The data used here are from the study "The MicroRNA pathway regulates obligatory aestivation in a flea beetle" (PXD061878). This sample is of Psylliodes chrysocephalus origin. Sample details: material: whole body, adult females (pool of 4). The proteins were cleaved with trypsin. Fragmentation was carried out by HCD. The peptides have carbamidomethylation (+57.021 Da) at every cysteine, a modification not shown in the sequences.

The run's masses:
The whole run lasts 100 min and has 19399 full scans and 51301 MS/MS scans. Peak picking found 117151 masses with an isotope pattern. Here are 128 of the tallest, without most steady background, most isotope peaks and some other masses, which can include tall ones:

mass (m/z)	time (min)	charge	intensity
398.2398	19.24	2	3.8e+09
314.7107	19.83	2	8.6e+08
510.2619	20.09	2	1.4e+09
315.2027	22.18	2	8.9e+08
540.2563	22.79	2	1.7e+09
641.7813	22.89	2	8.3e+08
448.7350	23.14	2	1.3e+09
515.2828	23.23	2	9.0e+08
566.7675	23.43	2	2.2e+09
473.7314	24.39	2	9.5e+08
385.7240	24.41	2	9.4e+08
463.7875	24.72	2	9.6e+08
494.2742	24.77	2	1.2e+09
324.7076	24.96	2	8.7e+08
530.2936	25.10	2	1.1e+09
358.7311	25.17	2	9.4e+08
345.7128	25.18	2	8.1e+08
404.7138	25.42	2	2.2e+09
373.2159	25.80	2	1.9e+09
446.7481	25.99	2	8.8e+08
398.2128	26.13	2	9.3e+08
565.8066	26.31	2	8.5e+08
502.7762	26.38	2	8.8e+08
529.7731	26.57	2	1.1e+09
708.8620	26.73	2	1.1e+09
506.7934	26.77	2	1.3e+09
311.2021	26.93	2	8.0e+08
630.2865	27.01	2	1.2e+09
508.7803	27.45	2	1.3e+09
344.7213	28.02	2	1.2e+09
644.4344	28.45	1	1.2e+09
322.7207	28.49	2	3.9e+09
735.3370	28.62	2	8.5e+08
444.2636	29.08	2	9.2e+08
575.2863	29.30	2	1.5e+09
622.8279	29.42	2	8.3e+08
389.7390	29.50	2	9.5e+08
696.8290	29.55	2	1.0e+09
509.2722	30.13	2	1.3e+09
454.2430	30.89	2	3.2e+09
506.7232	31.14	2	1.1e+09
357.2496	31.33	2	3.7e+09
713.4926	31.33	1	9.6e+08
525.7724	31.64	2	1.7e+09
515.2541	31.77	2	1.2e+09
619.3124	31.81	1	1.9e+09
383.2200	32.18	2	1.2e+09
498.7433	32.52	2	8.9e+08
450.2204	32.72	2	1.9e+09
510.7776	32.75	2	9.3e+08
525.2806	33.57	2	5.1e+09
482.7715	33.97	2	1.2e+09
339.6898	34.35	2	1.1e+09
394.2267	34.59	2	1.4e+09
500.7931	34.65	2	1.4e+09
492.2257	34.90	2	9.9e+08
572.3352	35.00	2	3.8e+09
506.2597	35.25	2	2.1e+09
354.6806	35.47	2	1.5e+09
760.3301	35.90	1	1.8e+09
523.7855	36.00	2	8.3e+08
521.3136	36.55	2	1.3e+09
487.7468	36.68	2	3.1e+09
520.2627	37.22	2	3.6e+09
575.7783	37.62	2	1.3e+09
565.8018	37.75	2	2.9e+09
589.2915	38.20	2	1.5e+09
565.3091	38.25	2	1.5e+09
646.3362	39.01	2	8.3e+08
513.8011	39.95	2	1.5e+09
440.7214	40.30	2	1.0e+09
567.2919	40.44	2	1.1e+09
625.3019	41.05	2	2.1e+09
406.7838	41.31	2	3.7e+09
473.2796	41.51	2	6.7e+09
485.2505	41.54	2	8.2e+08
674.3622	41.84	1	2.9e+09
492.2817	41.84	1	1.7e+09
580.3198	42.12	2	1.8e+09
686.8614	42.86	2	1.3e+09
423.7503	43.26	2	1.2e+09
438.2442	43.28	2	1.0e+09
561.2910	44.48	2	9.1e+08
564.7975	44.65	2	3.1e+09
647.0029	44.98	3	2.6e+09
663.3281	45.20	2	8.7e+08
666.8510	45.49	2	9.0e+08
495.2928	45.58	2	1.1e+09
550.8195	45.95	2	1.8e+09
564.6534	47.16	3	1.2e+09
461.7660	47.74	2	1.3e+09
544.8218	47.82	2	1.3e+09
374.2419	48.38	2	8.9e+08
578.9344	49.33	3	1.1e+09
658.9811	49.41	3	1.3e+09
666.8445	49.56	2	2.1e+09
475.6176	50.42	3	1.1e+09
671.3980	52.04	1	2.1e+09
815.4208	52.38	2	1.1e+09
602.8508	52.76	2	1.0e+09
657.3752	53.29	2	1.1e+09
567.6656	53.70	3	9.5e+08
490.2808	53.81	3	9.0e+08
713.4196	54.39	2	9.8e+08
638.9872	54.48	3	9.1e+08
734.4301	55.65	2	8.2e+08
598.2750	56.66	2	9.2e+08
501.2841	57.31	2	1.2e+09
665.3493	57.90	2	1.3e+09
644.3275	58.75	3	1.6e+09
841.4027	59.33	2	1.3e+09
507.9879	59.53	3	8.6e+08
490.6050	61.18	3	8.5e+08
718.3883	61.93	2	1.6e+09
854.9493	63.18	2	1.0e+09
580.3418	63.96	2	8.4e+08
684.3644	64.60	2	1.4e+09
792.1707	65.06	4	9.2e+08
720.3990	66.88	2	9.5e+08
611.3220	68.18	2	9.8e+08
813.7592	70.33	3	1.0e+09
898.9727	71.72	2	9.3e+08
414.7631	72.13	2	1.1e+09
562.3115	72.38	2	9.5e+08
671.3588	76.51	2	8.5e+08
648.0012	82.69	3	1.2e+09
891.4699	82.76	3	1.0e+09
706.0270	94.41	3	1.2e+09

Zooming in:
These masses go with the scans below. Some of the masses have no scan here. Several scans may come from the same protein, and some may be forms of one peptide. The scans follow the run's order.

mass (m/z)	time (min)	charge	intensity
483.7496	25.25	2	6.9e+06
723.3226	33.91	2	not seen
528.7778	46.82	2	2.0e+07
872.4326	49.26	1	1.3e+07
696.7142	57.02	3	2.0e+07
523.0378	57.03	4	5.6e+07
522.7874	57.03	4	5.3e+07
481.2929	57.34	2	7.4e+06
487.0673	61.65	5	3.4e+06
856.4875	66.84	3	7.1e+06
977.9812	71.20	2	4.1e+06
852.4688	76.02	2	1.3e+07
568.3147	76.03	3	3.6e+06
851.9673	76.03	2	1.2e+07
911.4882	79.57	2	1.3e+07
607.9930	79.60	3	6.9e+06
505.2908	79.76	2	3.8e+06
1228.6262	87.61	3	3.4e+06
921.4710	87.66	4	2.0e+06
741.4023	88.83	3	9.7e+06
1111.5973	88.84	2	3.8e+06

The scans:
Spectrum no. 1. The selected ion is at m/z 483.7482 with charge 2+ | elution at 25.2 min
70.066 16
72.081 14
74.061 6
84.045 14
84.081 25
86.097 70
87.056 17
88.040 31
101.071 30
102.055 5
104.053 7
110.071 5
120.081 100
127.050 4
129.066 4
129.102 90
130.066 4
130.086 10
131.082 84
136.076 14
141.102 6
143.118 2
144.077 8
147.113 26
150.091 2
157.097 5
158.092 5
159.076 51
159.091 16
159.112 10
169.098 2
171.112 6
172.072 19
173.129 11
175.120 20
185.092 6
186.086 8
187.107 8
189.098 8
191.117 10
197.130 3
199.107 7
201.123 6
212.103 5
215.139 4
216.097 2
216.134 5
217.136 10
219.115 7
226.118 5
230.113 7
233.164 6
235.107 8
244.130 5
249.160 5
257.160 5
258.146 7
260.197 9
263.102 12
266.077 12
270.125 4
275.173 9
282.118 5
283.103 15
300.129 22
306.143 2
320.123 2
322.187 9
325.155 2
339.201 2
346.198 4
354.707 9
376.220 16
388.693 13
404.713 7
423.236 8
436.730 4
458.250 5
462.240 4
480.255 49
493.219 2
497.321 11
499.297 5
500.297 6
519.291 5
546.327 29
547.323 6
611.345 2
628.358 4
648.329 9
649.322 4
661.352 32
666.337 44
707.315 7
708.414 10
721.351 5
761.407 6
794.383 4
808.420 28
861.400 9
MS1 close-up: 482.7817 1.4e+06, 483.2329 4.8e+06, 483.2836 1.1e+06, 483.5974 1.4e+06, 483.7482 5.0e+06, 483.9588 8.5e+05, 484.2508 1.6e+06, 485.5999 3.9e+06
Marked peaks:
y1	147.113
y2	275.173
y3	376.220
y5	546.327
y6	661.352
y7	808.420
y7++	404.713
b2	159.076
b3	306.143
y1-H2O	129.102
y1-NH3	130.086
y2-H2O	257.160
y2-NH3	258.146
a2	131.082
FDG internal	320.123
T immonium	74.061
Q-NH3 immonium	84.045
K-NH3 immonium	84.081
L/I immonium	86.097
D immonium	88.040
Q immonium	101.071
F immonium	120.081
Peptide candidates:
1. SAFDGLTQK	99%
From: Dipeptidyl peptidase 3 (PSYICH_LOCUS7963, A0A9P0CVY9)

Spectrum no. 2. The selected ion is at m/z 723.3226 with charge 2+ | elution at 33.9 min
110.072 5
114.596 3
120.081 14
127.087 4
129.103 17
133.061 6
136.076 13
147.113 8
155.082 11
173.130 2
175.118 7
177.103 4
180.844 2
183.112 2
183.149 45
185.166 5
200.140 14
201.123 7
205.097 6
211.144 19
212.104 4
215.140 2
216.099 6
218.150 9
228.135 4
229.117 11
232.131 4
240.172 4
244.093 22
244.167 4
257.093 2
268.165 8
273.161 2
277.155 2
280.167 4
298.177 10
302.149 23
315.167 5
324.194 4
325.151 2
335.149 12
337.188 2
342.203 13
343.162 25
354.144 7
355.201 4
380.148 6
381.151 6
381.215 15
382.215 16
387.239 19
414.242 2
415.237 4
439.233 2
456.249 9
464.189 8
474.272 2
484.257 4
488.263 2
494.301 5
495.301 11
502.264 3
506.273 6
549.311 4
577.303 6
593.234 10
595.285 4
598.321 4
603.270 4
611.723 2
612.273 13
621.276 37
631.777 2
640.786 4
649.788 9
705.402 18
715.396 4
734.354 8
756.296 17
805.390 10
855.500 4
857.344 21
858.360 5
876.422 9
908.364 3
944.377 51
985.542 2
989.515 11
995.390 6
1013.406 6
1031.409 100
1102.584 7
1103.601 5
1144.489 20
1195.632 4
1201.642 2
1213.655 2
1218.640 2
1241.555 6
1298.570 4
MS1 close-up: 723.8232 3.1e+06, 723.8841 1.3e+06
Marked peaks:
y1	175.118
y2	335.149
y3	464.189
y4	593.234
y5	756.296
y6	857.344
y7	944.377
y8	1031.409
y9	1144.489
y10	1241.555
y10++	621.276
y11	1298.570
y11++	649.788
b2	205.097
b3	302.149
b4	415.237
b5	502.264
y8-H2O	1013.406
y10-H2O++	612.273
y11-H2O++	640.786
b5-H2O	484.257
a2	177.103
a4	387.239
a5	474.272
GP-CO internal	127.087
GP internal	155.082
LS-CO internal	173.130
LS-H2O internal	183.112
PL-CO internal	183.149
LS internal	201.123
PL internal	211.144
GPL internal	268.165
PLS-H2O internal	280.167
PLS internal	298.177
F immonium	120.081
Y immonium	136.076
Peptide candidates:
1. FGPLSSTYEECR	99%
From: Dipeptidyl peptidase 3 (PSYICH_LOCUS7963, A0A9P0CVY9)

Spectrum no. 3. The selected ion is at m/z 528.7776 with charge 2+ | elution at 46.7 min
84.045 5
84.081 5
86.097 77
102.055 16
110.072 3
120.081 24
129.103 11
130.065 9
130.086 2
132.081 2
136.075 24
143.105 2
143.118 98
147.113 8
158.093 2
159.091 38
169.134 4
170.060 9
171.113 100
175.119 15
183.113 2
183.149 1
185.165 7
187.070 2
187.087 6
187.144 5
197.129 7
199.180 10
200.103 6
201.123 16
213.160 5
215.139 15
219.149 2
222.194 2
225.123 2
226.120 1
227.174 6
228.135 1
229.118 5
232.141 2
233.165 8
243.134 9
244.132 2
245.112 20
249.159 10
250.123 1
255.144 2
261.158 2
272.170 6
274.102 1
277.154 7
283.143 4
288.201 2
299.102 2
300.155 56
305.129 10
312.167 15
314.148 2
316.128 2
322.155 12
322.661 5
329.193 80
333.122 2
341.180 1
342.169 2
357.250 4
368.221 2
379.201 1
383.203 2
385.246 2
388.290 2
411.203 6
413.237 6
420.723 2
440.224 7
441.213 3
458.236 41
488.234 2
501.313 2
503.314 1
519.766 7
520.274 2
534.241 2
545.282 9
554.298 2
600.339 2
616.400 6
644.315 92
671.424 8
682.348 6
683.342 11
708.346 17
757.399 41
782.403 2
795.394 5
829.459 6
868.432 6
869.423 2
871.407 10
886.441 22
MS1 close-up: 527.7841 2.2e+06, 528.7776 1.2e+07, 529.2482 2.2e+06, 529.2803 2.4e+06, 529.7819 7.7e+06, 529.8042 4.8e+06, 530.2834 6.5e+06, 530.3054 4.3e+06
Marked peaks:
y1	175.119
y2	232.141
y3	329.193
y4	458.236
y5	644.315
y5++	322.661
y6	757.399
y6++	379.201
y7	886.441
b2	171.113
b3	300.155
b4	413.237
y1-NH3	158.093
y3-NH3	312.167
y4-H2O	440.224
y4-NH3	441.213
y5-NH3++	314.148
y7-H2O	868.432
a2	143.118
a4	385.246
precursor-H2O++	519.766
LE-CO internal	215.139
LE-H2O internal	225.123
LE internal	243.134
WE internal	316.128
E-H2O immonium	84.045
L/I immonium	86.097
E immonium	102.055
W immonium	159.091
Peptide candidates:
1. GLELWEPGR	99%
From: Dipeptidyl peptidase 3 (PSYICH_LOCUS7963, A0A9P0CVY9)

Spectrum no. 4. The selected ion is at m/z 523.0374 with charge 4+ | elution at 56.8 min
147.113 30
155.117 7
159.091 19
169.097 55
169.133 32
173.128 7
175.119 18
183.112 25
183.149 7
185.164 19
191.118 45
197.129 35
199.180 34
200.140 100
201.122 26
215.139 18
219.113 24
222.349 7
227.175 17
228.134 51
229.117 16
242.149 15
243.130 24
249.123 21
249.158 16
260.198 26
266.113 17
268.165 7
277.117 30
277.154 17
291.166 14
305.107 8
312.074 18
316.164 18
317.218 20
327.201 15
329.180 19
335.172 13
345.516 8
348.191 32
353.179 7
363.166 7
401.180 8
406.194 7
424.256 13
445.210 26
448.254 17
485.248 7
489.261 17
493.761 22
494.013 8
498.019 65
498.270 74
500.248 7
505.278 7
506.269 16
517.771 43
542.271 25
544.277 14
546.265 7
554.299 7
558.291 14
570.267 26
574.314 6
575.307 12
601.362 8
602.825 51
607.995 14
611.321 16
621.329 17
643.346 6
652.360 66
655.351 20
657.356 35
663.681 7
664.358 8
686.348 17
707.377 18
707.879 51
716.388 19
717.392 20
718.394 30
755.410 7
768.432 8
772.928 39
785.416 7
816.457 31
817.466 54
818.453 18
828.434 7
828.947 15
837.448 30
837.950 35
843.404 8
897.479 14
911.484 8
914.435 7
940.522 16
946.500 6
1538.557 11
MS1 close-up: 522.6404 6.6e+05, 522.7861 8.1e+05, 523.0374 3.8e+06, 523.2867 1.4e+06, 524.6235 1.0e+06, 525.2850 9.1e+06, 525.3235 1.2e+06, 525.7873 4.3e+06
Marked peaks:
y1	147.113
y3	291.166
y4	348.191
y5	485.248
y5++	243.130
y6	542.271
y7	655.351
y8	768.432
y9	897.479
y10++	517.771
y10+++	345.516
y11++	574.314
y12++	602.825
y13++	652.360
y14++	716.388
y15++	772.928
y16++	837.448
y18++	946.500
y19+++	663.681
y19++++	498.019
b2	197.129
b3	268.165
b5	544.277
b6	657.356
b7	785.416
b13++	717.392
y13-H2O++	643.346
y14-H2O++	707.377
y14-NH3++	707.879
y16-H2O++	828.434
y16-NH3++	828.947
a2	169.133
PAF internal	316.164
PAFE internal	445.210
PAFEL internal	558.291
PAFELQ internal	686.348
y19++++ 13C	498.270
y16++ 13C	837.950
Peptide candidates:
1. VPAFELQVGLHELLGHGSGK picked at isotope +1	99%
From: Dipeptidyl peptidase 3 (PSYICH_LOCUS7963, A0A9P0CVY9)

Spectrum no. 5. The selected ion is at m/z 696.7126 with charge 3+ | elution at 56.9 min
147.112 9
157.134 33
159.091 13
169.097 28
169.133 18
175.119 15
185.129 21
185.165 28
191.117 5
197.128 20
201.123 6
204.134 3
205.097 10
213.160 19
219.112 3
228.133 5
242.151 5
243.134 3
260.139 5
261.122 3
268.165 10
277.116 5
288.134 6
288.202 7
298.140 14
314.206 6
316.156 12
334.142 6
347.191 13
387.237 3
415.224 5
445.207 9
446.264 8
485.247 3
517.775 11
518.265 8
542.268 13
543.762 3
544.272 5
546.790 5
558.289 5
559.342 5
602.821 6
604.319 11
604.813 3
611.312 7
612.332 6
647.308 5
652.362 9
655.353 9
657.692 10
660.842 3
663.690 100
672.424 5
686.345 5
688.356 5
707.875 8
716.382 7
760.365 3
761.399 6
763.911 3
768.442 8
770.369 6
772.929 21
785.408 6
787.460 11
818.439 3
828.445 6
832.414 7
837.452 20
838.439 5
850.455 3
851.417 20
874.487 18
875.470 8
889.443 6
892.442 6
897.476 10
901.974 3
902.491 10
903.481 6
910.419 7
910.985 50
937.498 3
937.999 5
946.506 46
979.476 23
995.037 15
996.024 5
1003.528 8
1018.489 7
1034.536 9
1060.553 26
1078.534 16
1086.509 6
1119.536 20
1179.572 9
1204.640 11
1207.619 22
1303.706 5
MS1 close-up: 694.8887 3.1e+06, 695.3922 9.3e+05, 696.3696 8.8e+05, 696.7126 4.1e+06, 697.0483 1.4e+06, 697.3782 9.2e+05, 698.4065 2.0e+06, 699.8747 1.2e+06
Marked peaks:
y1	147.112
y2	204.134
y5	485.247
y6	542.268
y7	655.353
y8	768.442
y9	897.476
y10	1034.536
y10++	517.775
y12	1204.640
y12++	602.821
y13	1303.706
y13++	652.362
y14++	716.382
y15++	772.929
y16++	837.452
y17++	910.985
y18++	946.506
y19++	995.037
y19+++	663.690
b2	197.128
b3	268.165
b5	544.272
b7	785.408
b12++	660.842
y14-NH3++	707.875
y15-H2O++	763.911
y16-H2O++	828.445
y17-H2O++	901.974
y18-H2O++	937.498
y18-NH3++	937.999
a2	169.133
PAFE internal	445.207
PAFEL internal	558.289
PAFELQ internal	686.345
Peptide candidates:
1. VPAFELQVGLHELLGHGSGK	99%
From: Dipeptidyl peptidase 3 (PSYICH_LOCUS7963, A0A9P0CVY9)

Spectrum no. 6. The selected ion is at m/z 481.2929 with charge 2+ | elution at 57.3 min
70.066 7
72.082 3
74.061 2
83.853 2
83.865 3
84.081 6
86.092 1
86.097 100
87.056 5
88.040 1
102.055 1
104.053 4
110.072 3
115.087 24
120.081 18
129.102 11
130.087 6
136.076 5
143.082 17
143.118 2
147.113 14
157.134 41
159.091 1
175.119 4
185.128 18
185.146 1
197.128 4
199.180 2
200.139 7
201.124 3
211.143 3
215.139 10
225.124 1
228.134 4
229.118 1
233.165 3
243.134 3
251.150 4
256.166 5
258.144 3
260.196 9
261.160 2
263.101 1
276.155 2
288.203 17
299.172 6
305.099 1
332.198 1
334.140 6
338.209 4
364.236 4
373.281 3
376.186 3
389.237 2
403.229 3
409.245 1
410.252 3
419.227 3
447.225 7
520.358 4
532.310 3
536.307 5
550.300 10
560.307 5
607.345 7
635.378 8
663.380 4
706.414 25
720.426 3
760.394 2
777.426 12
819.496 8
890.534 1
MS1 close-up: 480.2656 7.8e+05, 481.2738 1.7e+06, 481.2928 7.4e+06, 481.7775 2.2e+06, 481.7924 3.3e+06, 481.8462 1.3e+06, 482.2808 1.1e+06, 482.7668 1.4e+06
Marked peaks:
y1	147.113
y2	260.196
y3	373.281
y5	635.378
y6	706.414
y7	819.496
y7++	410.252
y8	890.534
b2	143.082
b3	256.166
y1-H2O	129.102
y1-NH3	130.087
a2	115.087
AI-CO internal	157.134
AI internal	185.128
FL-CO internal	233.165
FL internal	261.160
DF internal	263.101
ADF internal	334.140
DFL internal	376.186
IADF internal	447.225
K-NH3 immonium	84.081
L/I immonium	86.097
D immonium	88.040
F immonium	120.081
Peptide candidates:
1. AAIADFLLK	90%
From: Dipeptidyl peptidase 3 (PSYICH_LOCUS7963, A0A9P0CVY9)

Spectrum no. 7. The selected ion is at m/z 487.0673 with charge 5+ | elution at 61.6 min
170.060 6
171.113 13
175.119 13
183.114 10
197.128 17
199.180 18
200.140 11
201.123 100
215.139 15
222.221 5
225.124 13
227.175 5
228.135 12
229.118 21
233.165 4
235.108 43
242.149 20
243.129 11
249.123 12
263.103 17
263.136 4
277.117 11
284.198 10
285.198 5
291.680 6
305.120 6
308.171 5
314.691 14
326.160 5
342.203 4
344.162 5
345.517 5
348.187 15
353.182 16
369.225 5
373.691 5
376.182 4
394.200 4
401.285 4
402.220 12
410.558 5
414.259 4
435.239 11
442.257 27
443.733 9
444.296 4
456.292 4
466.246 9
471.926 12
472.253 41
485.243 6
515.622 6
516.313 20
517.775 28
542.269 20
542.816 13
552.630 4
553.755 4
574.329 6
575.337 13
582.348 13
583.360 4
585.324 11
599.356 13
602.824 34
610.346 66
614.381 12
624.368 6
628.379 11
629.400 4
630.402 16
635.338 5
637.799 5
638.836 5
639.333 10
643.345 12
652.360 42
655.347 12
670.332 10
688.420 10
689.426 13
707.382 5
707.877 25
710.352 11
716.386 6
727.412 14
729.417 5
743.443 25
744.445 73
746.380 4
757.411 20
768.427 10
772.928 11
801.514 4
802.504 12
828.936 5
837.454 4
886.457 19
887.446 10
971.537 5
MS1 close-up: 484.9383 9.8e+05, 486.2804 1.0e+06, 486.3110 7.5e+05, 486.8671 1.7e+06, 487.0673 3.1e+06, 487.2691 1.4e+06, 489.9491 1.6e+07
Marked peaks:
y4	348.187
y5	485.243
y5++	243.129
y6	542.269
y7	655.347
y8	768.427
y10++	517.775
y10+++	345.517
y12++	602.824
y12+++	402.220
y13++	652.360
y13+++	435.239
y14++	716.386
y15++	772.928
y15+++	515.622
y16++	837.454
b3	442.257
b5	610.346
b6	757.411
b7	886.457
b7++	443.733
y13-H2O++	643.345
y14-H2O++	707.382
y14-NH3++	707.877
y16-NH3++	828.936
b2-NH3	326.160
a3	414.259
a5	582.348
a6	729.417
LLG internal	284.198
GLH internal	308.171
Peptide candidates:
1. WRVPAFELQVGLHELLGHGSGK picked at isotope +1	99%
From: Dipeptidyl peptidase 3 (PSYICH_LOCUS7963, A0A9P0CVY9)

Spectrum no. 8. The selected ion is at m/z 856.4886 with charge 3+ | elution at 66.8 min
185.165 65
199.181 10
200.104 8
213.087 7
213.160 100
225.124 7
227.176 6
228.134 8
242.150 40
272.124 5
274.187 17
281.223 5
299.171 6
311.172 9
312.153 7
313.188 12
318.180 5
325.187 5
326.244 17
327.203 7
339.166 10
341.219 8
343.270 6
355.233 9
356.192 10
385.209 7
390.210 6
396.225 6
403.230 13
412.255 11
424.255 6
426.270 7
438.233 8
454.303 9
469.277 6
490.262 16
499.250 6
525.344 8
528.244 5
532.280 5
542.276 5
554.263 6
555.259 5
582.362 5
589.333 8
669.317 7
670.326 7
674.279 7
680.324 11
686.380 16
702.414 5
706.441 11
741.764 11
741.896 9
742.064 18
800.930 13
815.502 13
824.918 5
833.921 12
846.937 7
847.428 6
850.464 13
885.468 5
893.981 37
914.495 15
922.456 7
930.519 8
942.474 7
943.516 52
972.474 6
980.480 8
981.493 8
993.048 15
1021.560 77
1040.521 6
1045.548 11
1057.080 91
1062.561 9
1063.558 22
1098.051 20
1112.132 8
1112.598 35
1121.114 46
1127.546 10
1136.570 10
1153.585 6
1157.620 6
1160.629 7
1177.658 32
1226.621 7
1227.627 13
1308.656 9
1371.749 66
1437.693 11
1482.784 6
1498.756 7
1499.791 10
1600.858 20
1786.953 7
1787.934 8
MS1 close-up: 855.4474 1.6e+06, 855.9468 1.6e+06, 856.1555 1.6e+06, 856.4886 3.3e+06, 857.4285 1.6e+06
Marked peaks:
y3	403.230
y4	490.262
y5	589.333
y6	702.414
y7	815.502
y8	930.519
y9	1045.548
y12	1371.749
y12++	686.380
y14	1600.858
y14++	800.930
y15++	850.464
y16	1786.953
y16++	893.981
y17++	943.516
y18++	993.048
y19++	1021.560
y20++	1057.080
y21++	1121.114
y22++	1177.658
b2	213.160
b3	326.244
b4	454.303
b5	525.344
b6	582.362
y13-NH3	1482.784
y13-NH3++	741.896
y16-NH3++	885.468
y21-NH3++	1112.598
a2	185.165
LI-CO internal	199.181
QA internal	200.104
LI internal	227.176
AGV internal	228.134
IQ internal	242.150
IQA internal	313.188
PTK internal	327.203
LIQ internal	355.233
QAGV internal	356.192
LIQA internal	426.270
Peptide candidates:
1. VLIQAGVVSVTQPTKDDLLVSLDR picked at isotope +1	99%
From: Dipeptidyl peptidase 3 (PSYICH_LOCUS7963, A0A9P0CVY9)

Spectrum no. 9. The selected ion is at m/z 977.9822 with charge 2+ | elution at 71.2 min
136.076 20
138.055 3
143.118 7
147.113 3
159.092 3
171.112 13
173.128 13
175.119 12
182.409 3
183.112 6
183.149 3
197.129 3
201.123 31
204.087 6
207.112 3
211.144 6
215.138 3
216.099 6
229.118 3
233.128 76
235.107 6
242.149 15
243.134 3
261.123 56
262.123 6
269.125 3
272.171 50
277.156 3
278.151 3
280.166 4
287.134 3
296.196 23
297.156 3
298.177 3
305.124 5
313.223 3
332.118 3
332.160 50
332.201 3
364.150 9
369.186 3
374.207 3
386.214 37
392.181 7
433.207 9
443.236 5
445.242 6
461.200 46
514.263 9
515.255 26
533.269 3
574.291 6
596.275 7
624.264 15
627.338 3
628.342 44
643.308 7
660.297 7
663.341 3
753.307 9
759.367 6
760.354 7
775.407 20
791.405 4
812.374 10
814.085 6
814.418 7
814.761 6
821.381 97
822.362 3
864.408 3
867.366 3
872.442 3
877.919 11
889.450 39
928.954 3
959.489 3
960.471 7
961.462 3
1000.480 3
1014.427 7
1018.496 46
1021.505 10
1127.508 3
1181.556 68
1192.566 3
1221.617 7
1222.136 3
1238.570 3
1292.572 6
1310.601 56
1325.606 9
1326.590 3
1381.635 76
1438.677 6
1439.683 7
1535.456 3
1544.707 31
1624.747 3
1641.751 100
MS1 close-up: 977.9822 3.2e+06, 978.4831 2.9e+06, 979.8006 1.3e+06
Marked peaks: nothing assigned
Peptide candidates: unassigned

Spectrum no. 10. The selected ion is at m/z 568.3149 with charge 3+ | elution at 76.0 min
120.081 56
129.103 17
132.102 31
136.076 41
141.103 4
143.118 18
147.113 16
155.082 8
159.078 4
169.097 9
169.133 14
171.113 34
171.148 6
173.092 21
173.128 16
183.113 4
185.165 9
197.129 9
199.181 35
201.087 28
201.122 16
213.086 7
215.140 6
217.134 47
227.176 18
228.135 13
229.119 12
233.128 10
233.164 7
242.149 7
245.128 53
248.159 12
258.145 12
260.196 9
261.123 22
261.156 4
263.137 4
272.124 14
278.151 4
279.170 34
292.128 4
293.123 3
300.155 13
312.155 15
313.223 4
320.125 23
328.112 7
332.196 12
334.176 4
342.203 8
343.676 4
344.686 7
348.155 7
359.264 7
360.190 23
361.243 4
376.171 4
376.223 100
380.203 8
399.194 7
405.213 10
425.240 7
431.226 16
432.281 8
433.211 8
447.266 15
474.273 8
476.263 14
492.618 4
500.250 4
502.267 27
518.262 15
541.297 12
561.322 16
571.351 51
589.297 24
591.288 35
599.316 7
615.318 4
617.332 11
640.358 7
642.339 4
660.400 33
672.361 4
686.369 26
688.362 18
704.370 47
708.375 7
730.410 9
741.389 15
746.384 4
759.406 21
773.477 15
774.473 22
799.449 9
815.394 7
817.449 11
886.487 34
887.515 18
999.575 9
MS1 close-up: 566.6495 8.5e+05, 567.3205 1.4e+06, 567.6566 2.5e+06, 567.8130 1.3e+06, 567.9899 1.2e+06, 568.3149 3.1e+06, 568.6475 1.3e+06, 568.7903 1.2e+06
Marked peaks:
y1	147.113
y2	260.196
y3	359.264
y5	571.351
y6	686.369
y7	799.449
y8	886.487
y9	999.575
b2	201.087
b3	272.124
b6	541.297
b7	704.370
b8	817.449
y1-H2O	129.103
a2	173.092
AVG internal	228.135
EAV internal	300.155
PDV internal	312.155
DPD internal	328.112
GLY internal	334.176
PDVL internal	425.240
Y immonium	136.076
Peptide candidates:
1. AEAVGLYLSLDPDVLK	99%
From: Dipeptidyl peptidase 3 (PSYICH_LOCUS7963, A0A9P0CVY9)

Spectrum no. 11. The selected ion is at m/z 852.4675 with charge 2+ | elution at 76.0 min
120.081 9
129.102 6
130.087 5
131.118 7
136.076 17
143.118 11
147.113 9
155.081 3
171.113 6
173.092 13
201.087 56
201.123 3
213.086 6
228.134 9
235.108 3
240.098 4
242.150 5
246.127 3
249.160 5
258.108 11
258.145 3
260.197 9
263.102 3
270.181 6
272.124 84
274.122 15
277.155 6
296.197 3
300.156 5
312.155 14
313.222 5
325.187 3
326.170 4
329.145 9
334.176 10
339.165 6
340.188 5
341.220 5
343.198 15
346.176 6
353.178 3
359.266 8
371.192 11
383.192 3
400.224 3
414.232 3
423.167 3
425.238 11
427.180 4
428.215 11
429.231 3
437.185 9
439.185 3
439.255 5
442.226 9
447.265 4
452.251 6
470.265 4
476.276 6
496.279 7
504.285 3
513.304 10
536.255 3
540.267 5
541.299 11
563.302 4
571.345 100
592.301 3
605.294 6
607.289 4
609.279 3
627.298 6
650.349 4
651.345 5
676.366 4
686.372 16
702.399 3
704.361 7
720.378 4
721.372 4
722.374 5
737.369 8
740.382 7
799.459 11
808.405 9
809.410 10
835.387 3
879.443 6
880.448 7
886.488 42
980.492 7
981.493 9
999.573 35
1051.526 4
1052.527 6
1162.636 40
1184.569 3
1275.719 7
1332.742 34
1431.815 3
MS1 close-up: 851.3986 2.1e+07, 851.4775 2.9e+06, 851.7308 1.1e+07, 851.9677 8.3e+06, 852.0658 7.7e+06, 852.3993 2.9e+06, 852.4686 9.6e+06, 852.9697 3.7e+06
Marked peaks:
y1	147.113
y2	260.197
y3	359.266
y5	571.345
y6	686.372
y7	799.459
y8	886.488
y9	999.573
y10	1162.636
y11	1275.719
y12	1332.742
y13	1431.815
b2	201.087
b3	272.124
b4	371.192
b5	428.215
b6	541.299
b7	704.361
y1-H2O	129.102
y1-NH3	130.087
b4-H2O	353.178
a2	173.092
a4	343.198
a6	513.304
a7	676.366
AV-CO internal	143.118
AV internal	171.113
LS internal	201.123
DP internal	213.086
AVG internal	228.134
LY-CO internal	249.160
VGL internal	270.181
LY internal	277.155
EAV internal	300.156
PDV internal	312.155
LDP internal	326.170
GLY internal	334.176
AVGL internal	341.220
PDVL internal	425.238
DPDV internal	427.180
LSLD internal	429.231
Y immonium	136.076
Peptide candidates:
1. AEAVGLYLSLDPDVLK picked at isotope +1	99%
From: Dipeptidyl peptidase 3 (PSYICH_LOCUS7963, A0A9P0CVY9)

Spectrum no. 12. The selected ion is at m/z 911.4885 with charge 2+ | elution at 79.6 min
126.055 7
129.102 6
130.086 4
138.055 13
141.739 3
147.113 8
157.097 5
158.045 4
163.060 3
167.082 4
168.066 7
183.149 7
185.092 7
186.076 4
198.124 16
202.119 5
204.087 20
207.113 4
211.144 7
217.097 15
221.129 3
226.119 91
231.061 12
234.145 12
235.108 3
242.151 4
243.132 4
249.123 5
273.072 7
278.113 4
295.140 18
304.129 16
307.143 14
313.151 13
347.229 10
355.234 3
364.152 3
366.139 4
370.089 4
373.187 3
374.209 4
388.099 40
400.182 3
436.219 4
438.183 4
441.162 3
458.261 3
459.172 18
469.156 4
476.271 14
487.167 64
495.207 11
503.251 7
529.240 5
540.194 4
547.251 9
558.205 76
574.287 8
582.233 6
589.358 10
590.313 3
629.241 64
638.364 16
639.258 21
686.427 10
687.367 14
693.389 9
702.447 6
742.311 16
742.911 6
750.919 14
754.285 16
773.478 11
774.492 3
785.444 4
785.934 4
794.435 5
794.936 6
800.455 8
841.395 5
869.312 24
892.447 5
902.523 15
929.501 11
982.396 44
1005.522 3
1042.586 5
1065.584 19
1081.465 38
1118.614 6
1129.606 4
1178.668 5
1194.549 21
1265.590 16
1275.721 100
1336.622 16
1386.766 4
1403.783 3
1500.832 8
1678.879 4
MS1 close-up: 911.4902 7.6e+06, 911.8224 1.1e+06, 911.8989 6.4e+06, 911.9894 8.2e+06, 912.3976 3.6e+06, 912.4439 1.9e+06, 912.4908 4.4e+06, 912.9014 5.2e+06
Marked peaks:
y1	147.113
y2	234.145
y3	347.229
y4	476.271
y5	589.358
y6	702.447
y7	773.478
y8	902.523
y9	1065.584
y10	1178.668
y11	1275.721
y11++	638.364
y12	1403.783
y13	1500.832
y13++	750.919
y14++	794.435
b2	235.108
b5	547.251
y1-H2O	129.102
y1-NH3	130.086
y4-H2O	458.261
y12-H2O++	693.389
b2-H2O	217.097
b3-H2O	304.129
b5-H2O	529.240
a2	207.113
SPQ-H2O internal	295.140
SPQ internal	313.151
YEA internal	364.152
PLY internal	374.209
SSPQ internal	400.182
PLYE internal	503.251
PLYEA internal	574.287
PLYEAL internal	687.367
y14++ 13C	794.936
Peptide candidates:
1. FSSPQPLYEALIELSK	99%
From: Dipeptidyl peptidase 3 (PSYICH_LOCUS7963, A0A9P0CVY9)

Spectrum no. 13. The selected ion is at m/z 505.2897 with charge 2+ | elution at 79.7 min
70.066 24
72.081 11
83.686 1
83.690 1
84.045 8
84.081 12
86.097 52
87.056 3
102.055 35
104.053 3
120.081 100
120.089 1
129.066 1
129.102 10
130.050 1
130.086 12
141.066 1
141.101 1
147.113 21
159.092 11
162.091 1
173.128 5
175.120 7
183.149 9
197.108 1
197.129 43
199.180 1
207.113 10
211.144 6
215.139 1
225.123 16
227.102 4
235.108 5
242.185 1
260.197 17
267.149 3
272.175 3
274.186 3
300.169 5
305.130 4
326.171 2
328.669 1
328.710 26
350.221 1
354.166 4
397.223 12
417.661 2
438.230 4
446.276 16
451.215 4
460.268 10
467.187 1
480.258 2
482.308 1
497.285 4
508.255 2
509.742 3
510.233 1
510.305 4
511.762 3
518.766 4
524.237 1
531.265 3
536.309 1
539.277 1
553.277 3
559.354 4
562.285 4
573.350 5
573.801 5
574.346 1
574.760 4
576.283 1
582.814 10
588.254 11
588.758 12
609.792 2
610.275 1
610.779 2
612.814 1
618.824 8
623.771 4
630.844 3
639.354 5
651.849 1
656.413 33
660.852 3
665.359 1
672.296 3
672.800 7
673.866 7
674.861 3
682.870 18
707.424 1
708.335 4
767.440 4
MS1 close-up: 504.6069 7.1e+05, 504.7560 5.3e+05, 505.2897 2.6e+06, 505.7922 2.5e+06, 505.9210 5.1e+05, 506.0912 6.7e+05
Marked peaks:
y1	147.113
y2	260.197
y3	446.276
y5	656.413
y5++	328.710
b2	225.123
b3	354.166
b4	451.215
y1-H2O	129.102
y1-NH3	130.086
y2-H2O	242.185
y6-H2O	767.440
b2-H2O	207.113
a1	84.045
a2	197.129
a3	326.171
PL-CO internal	183.149
PL internal	211.144
EP internal	227.102
LW-CO internal	272.175
LW internal	300.169
PLW internal	397.223
PLWL internal	510.305
P immonium	70.066
K-NH3 immonium	84.081
L/I immonium	86.097
E immonium	102.055
W immonium	159.092
Peptide candidates:
1. [-17.0265]-QLEPLWLK	99%
From: Dipeptidyl peptidase 3 (PSYICH_LOCUS7963, A0A9P0CVY9)

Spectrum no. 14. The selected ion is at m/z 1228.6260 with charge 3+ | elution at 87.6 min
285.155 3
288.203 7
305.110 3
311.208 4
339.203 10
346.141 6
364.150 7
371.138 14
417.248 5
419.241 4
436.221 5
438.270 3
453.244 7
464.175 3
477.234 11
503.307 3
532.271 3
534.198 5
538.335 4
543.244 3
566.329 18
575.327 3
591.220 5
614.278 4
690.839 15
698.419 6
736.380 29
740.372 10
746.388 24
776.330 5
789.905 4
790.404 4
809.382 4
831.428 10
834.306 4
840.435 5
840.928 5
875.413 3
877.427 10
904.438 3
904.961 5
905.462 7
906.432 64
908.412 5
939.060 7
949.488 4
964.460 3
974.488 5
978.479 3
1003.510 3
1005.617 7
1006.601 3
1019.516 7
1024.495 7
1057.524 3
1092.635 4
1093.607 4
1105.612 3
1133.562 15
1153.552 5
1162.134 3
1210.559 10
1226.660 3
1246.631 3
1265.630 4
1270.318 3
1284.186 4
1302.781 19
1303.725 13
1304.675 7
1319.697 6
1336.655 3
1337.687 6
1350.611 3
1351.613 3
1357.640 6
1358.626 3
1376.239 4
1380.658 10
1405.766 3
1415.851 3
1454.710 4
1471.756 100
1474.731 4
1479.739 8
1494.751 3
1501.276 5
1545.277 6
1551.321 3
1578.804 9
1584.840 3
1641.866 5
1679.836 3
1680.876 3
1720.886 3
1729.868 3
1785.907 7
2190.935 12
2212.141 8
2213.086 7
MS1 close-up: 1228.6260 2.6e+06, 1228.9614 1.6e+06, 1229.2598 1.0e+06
Marked peaks:
y2	288.203
y3	417.248
y4	532.271
y6	809.382
y7	906.432
y8	1019.516
y9	1133.562
y10	1246.631
y13	1471.756
y13++	736.380
y14	1584.840
y15	1641.866
y17	1785.907
b3	364.150
b4	477.234
b8	964.460
b11	1265.630
b12	1380.658
b12++	690.839
b13	1479.739
b13++	740.372
b14	1578.804
b14++	789.905
b15	1679.836
b15++	840.435
b17++	949.488
b21	2212.141
b29++	1494.751
y13-NH3	1454.710
b3-H2O	346.141
b15-H2O++	831.428
b16-H2O++	904.961
b16-NH3++	905.462
GIN internal	285.155
GIPA internal	339.203
INIP internal	438.270
PAGIN internal	453.244
PAGINI internal	566.329
b14++ 13C	790.404
Peptide candidates:
1. DTFLKPDFTSLDVVTFAGSGIPAGINIPNYDEIR picked at isotope +1	99%
From: Dipeptidyl peptidase 3 (PSYICH_LOCUS7963, A0A9P0CVY9)

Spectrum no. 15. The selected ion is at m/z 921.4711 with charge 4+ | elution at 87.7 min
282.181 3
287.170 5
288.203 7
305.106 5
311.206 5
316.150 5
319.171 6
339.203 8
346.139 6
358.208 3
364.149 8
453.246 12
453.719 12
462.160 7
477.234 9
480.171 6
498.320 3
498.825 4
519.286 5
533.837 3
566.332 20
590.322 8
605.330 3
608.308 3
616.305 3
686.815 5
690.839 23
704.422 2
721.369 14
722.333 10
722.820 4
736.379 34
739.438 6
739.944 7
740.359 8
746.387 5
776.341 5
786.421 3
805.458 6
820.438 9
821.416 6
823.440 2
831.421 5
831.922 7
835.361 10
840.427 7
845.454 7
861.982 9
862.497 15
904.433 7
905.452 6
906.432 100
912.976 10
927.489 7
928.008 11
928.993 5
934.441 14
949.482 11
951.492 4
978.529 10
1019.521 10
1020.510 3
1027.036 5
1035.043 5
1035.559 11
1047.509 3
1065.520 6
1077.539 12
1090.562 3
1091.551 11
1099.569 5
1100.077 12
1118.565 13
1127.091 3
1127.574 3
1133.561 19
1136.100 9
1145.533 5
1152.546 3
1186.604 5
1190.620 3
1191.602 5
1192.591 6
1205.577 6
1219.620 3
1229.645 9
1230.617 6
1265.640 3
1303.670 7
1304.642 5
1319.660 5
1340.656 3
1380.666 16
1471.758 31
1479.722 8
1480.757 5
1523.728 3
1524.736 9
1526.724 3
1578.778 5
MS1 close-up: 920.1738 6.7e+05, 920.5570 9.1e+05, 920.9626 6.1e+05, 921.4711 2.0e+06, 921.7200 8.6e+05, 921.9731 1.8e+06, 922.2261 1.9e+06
Marked peaks:
y2	288.203
y7	906.432
y7++	453.719
y8	1019.521
y9	1133.561
y11	1303.670
y13	1471.758
y13++	736.379
y18++	928.993
b3	364.149
b4	477.234
b5	605.330
b9	1065.520
b10	1152.546
b11	1265.640
b12	1380.666
b12++	690.839
b13	1479.722
b13++	740.359
b14	1578.778
b15++	840.427
b17++	949.482
b23++	1190.620
b3-H2O	346.139
b9-H2O	1047.509
b15-H2O++	831.421
b15-NH3++	831.922
b16-NH3++	905.452
IPA internal	282.181
SLD internal	316.150
GIPA internal	339.203
PAGIN internal	453.246
PAGINI internal	566.332
Peptide candidates:
1. DTFLKPDFTSLDVVTFAGSGIPAGINIPNYDEIR	99%
From: Dipeptidyl peptidase 3 (PSYICH_LOCUS7963, A0A9P0CVY9)

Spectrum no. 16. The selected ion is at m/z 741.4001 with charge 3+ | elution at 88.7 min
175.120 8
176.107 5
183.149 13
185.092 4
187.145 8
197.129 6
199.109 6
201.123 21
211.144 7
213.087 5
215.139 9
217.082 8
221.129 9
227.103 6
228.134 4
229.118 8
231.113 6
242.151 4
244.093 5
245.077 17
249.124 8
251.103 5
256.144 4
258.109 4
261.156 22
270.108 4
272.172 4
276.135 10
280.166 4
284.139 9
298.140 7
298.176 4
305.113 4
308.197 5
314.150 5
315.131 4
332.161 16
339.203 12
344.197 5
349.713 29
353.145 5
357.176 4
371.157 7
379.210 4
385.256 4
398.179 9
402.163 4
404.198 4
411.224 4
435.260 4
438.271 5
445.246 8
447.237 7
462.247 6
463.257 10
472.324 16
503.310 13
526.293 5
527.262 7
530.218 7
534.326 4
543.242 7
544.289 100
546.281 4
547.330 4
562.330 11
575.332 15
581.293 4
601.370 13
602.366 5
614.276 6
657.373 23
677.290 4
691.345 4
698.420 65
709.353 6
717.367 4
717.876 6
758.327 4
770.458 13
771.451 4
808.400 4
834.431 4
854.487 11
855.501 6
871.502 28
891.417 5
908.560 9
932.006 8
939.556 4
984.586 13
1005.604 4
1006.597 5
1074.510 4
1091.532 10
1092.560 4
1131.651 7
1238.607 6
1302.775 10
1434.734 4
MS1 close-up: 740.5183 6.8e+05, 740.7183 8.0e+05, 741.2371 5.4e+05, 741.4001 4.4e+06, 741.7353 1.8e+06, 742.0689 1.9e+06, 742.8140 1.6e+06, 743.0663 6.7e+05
Marked peaks:
y2	261.156
y3	447.237
y4	544.289
y5	657.373
y6	770.458
y7	871.502
y8	984.586
y9	1131.651
b2	249.124
b4	463.257
b5	562.330
b8	834.431
b10	1091.532
b11	1238.607
y4-NH3	527.262
y7-NH3	854.487
b2-H2O	231.113
b3-H2O	332.161
b4-H2O	445.246
b10-NH3	1074.510
b13-H2O	1434.734
a2	221.129
a4	435.260
a5	534.326
NAE internal	315.131
SNAE internal	402.163
Peptide candidates:
1. FTTLVSNAEQFLTLLPWNK	99%
From: Dipeptidyl peptidase 3 (PSYICH_LOCUS7963, A0A9P0CVY9)

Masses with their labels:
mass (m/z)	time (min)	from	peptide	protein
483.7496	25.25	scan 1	SAFDGLTQK	Dipeptidyl peptidase 3 (A0A9P0CVY9)
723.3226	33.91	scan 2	FGPLSSTYEECR	Dipeptidyl peptidase 3 (A0A9P0CVY9)
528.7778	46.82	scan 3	GLELWEPGR	Dipeptidyl peptidase 3 (A0A9P0CVY9)
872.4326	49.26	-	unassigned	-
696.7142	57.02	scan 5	VPAFELQVGLHELLGHGSGK	Dipeptidyl peptidase 3 (A0A9P0CVY9)
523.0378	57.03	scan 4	VPAFELQVGLHELLGHGSGK picked at isotope +1	Dipeptidyl peptidase 3 (A0A9P0CVY9)
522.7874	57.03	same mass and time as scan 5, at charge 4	VPAFELQVGLHELLGHGSGK	Dipeptidyl peptidase 3 (A0A9P0CVY9)
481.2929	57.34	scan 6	AAIADFLLK	Dipeptidyl peptidase 3 (A0A9P0CVY9)
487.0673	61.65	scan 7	WRVPAFELQVGLHELLGHGSGK picked at isotope +1	Dipeptidyl peptidase 3 (A0A9P0CVY9)
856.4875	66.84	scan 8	VLIQAGVVSVTQPTKDDLLVSLDR picked at isotope +1	Dipeptidyl peptidase 3 (A0A9P0CVY9)
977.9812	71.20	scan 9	unassigned	-
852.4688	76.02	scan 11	AEAVGLYLSLDPDVLK picked at isotope +1	Dipeptidyl peptidase 3 (A0A9P0CVY9)
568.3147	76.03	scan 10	AEAVGLYLSLDPDVLK	Dipeptidyl peptidase 3 (A0A9P0CVY9)
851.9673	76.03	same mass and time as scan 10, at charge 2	AEAVGLYLSLDPDVLK	Dipeptidyl peptidase 3 (A0A9P0CVY9)
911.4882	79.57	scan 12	FSSPQPLYEALIELSK	Dipeptidyl peptidase 3 (A0A9P0CVY9)
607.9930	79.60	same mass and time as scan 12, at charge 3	FSSPQPLYEALIELSK	Dipeptidyl peptidase 3 (A0A9P0CVY9)
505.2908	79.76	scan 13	[-17.0265]-QLEPLWLK	Dipeptidyl peptidase 3 (A0A9P0CVY9)
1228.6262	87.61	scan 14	DTFLKPDFTSLDVVTFAGSGIPAGINIPNYDEIR picked at isotope +1	Dipeptidyl peptidase 3 (A0A9P0CVY9)
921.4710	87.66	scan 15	DTFLKPDFTSLDVVTFAGSGIPAGINIPNYDEIR	Dipeptidyl peptidase 3 (A0A9P0CVY9)
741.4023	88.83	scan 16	FTTLVSNAEQFLTLLPWNK	Dipeptidyl peptidase 3 (A0A9P0CVY9)
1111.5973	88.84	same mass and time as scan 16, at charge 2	FTTLVSNAEQFLTLLPWNK	Dipeptidyl peptidase 3 (A0A9P0CVY9)

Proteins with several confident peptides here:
- Scans 1, 2, 3, 4, 5, 6, 7, 8, 10, 11, 12, 13, 14, 15 and 16: 12 peptides of Dipeptidyl peptidase 3 (PSYICH_LOCUS7963, A0A9P0CVY9). These scans cover residues 25-33, 139-146, 332-350, 355-388, 425-446, 485-512, 540-548, 564-587, 596-604 and 680-695 of its 701 residues.